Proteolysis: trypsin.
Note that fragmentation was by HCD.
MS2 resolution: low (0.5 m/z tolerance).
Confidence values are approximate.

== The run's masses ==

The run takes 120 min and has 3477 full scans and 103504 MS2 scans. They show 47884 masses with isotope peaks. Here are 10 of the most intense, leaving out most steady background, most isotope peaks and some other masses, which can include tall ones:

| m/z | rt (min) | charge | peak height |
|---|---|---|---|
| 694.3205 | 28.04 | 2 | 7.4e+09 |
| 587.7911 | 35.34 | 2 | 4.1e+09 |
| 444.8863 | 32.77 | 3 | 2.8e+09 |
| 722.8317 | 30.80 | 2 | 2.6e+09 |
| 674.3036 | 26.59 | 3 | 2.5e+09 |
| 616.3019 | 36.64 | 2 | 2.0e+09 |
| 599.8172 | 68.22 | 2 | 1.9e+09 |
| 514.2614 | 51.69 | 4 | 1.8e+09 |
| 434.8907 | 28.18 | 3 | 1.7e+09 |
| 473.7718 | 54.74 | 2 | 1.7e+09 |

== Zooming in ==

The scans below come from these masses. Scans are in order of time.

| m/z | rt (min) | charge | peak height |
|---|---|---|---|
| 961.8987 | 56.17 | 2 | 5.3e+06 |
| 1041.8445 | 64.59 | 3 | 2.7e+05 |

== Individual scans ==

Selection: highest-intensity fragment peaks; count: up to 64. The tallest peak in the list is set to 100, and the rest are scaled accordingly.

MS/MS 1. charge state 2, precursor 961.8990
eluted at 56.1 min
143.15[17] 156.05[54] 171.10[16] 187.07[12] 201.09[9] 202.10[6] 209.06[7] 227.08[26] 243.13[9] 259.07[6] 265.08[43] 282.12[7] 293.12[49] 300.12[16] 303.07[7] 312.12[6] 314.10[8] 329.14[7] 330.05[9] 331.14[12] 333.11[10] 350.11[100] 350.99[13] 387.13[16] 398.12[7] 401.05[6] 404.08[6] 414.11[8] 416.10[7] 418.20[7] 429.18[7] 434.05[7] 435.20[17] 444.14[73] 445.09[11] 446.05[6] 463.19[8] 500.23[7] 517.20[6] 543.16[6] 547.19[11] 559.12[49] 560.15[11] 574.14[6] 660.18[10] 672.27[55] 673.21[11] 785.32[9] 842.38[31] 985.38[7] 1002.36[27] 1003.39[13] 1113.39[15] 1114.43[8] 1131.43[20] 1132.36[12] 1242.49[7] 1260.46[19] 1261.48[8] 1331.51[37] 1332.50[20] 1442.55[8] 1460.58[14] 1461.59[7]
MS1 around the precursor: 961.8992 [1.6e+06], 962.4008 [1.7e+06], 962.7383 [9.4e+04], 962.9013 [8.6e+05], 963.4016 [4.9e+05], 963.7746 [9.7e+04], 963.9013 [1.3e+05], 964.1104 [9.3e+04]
Candidate sequences: {"YEGLEAEEC(+57.02)GILDGC(+57.02)AH": "almost certain"}
Interpreted peaks: y1 = 156.05, y2 = 227.08, y3 = 387.13, y4 = 444.14, y5 = 559.12, y6 = 672.27, y7 = 785.32, y8 = 842.38, y9 = 1002.36, y10 = 1131.43, y11 = 1260.46, y12 = 1331.51, y13 = 1460.58, b2 = 293.12, b3 = 350.11, b4 = 463.19, y2-H2O = 209.06, y9-NH3 = 985.38, y10-H2O = 1113.39, y11-H2O = 1242.49, y13-H2O = 1442.55, b3-NH3 = 333.11, b5-H2O = 574.14, a2 = 265.08, a4 = 435.20, b3 M+1 = 350.99, y5 M+1 = 560.15, y6 M+1 = 673.21, y9 M+1 = 1003.39, y10-H2O M+1 = 1114.43, y10 M+1 = 1132.36, y11 M+1 = 1261.48, y12 M+1 = 1332.50

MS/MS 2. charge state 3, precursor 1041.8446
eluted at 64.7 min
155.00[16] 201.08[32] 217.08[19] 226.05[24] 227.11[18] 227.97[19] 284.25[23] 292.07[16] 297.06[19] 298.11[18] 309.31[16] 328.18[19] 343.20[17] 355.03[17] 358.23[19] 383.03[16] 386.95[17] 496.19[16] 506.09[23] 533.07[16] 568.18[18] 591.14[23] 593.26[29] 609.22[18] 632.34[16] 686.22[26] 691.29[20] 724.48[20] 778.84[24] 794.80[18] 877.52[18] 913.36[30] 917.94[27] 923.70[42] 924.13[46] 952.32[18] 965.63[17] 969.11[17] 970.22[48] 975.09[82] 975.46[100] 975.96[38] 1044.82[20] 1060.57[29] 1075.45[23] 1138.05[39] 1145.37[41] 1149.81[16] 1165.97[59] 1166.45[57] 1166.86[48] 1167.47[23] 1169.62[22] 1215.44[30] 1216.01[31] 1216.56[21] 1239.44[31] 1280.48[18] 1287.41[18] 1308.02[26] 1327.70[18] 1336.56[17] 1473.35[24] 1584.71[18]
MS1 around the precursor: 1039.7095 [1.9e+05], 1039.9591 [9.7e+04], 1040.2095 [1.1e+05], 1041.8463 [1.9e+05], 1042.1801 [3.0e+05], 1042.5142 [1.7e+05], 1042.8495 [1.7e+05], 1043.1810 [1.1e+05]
Candidate sequences: {"EAPGPGGQVGGQVETGDAGGRAEELLGETLGSK": "highly likely"}
Interpreted peaks: y7 = 691.29, y16^2 = 794.80, y23^2 = 1138.05, y24^2 = 1165.97, y25^2 = 1216.01, y27^2 = 1308.02, y29^3 = 924.13, b2 = 201.08, b4 = 355.03, b22^2 = 975.09, y2-NH3 = 217.08, y28-H2O^2 = 1327.70, y28^2 or a15 = 1336.56

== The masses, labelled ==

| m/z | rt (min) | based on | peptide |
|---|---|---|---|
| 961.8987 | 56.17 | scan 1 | YEGLEAEEC(+57.02)GILDGC(+57.02)AH |
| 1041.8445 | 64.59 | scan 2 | EAPGPGGQVGGQVETGDAGGRAEELLGETLGSK |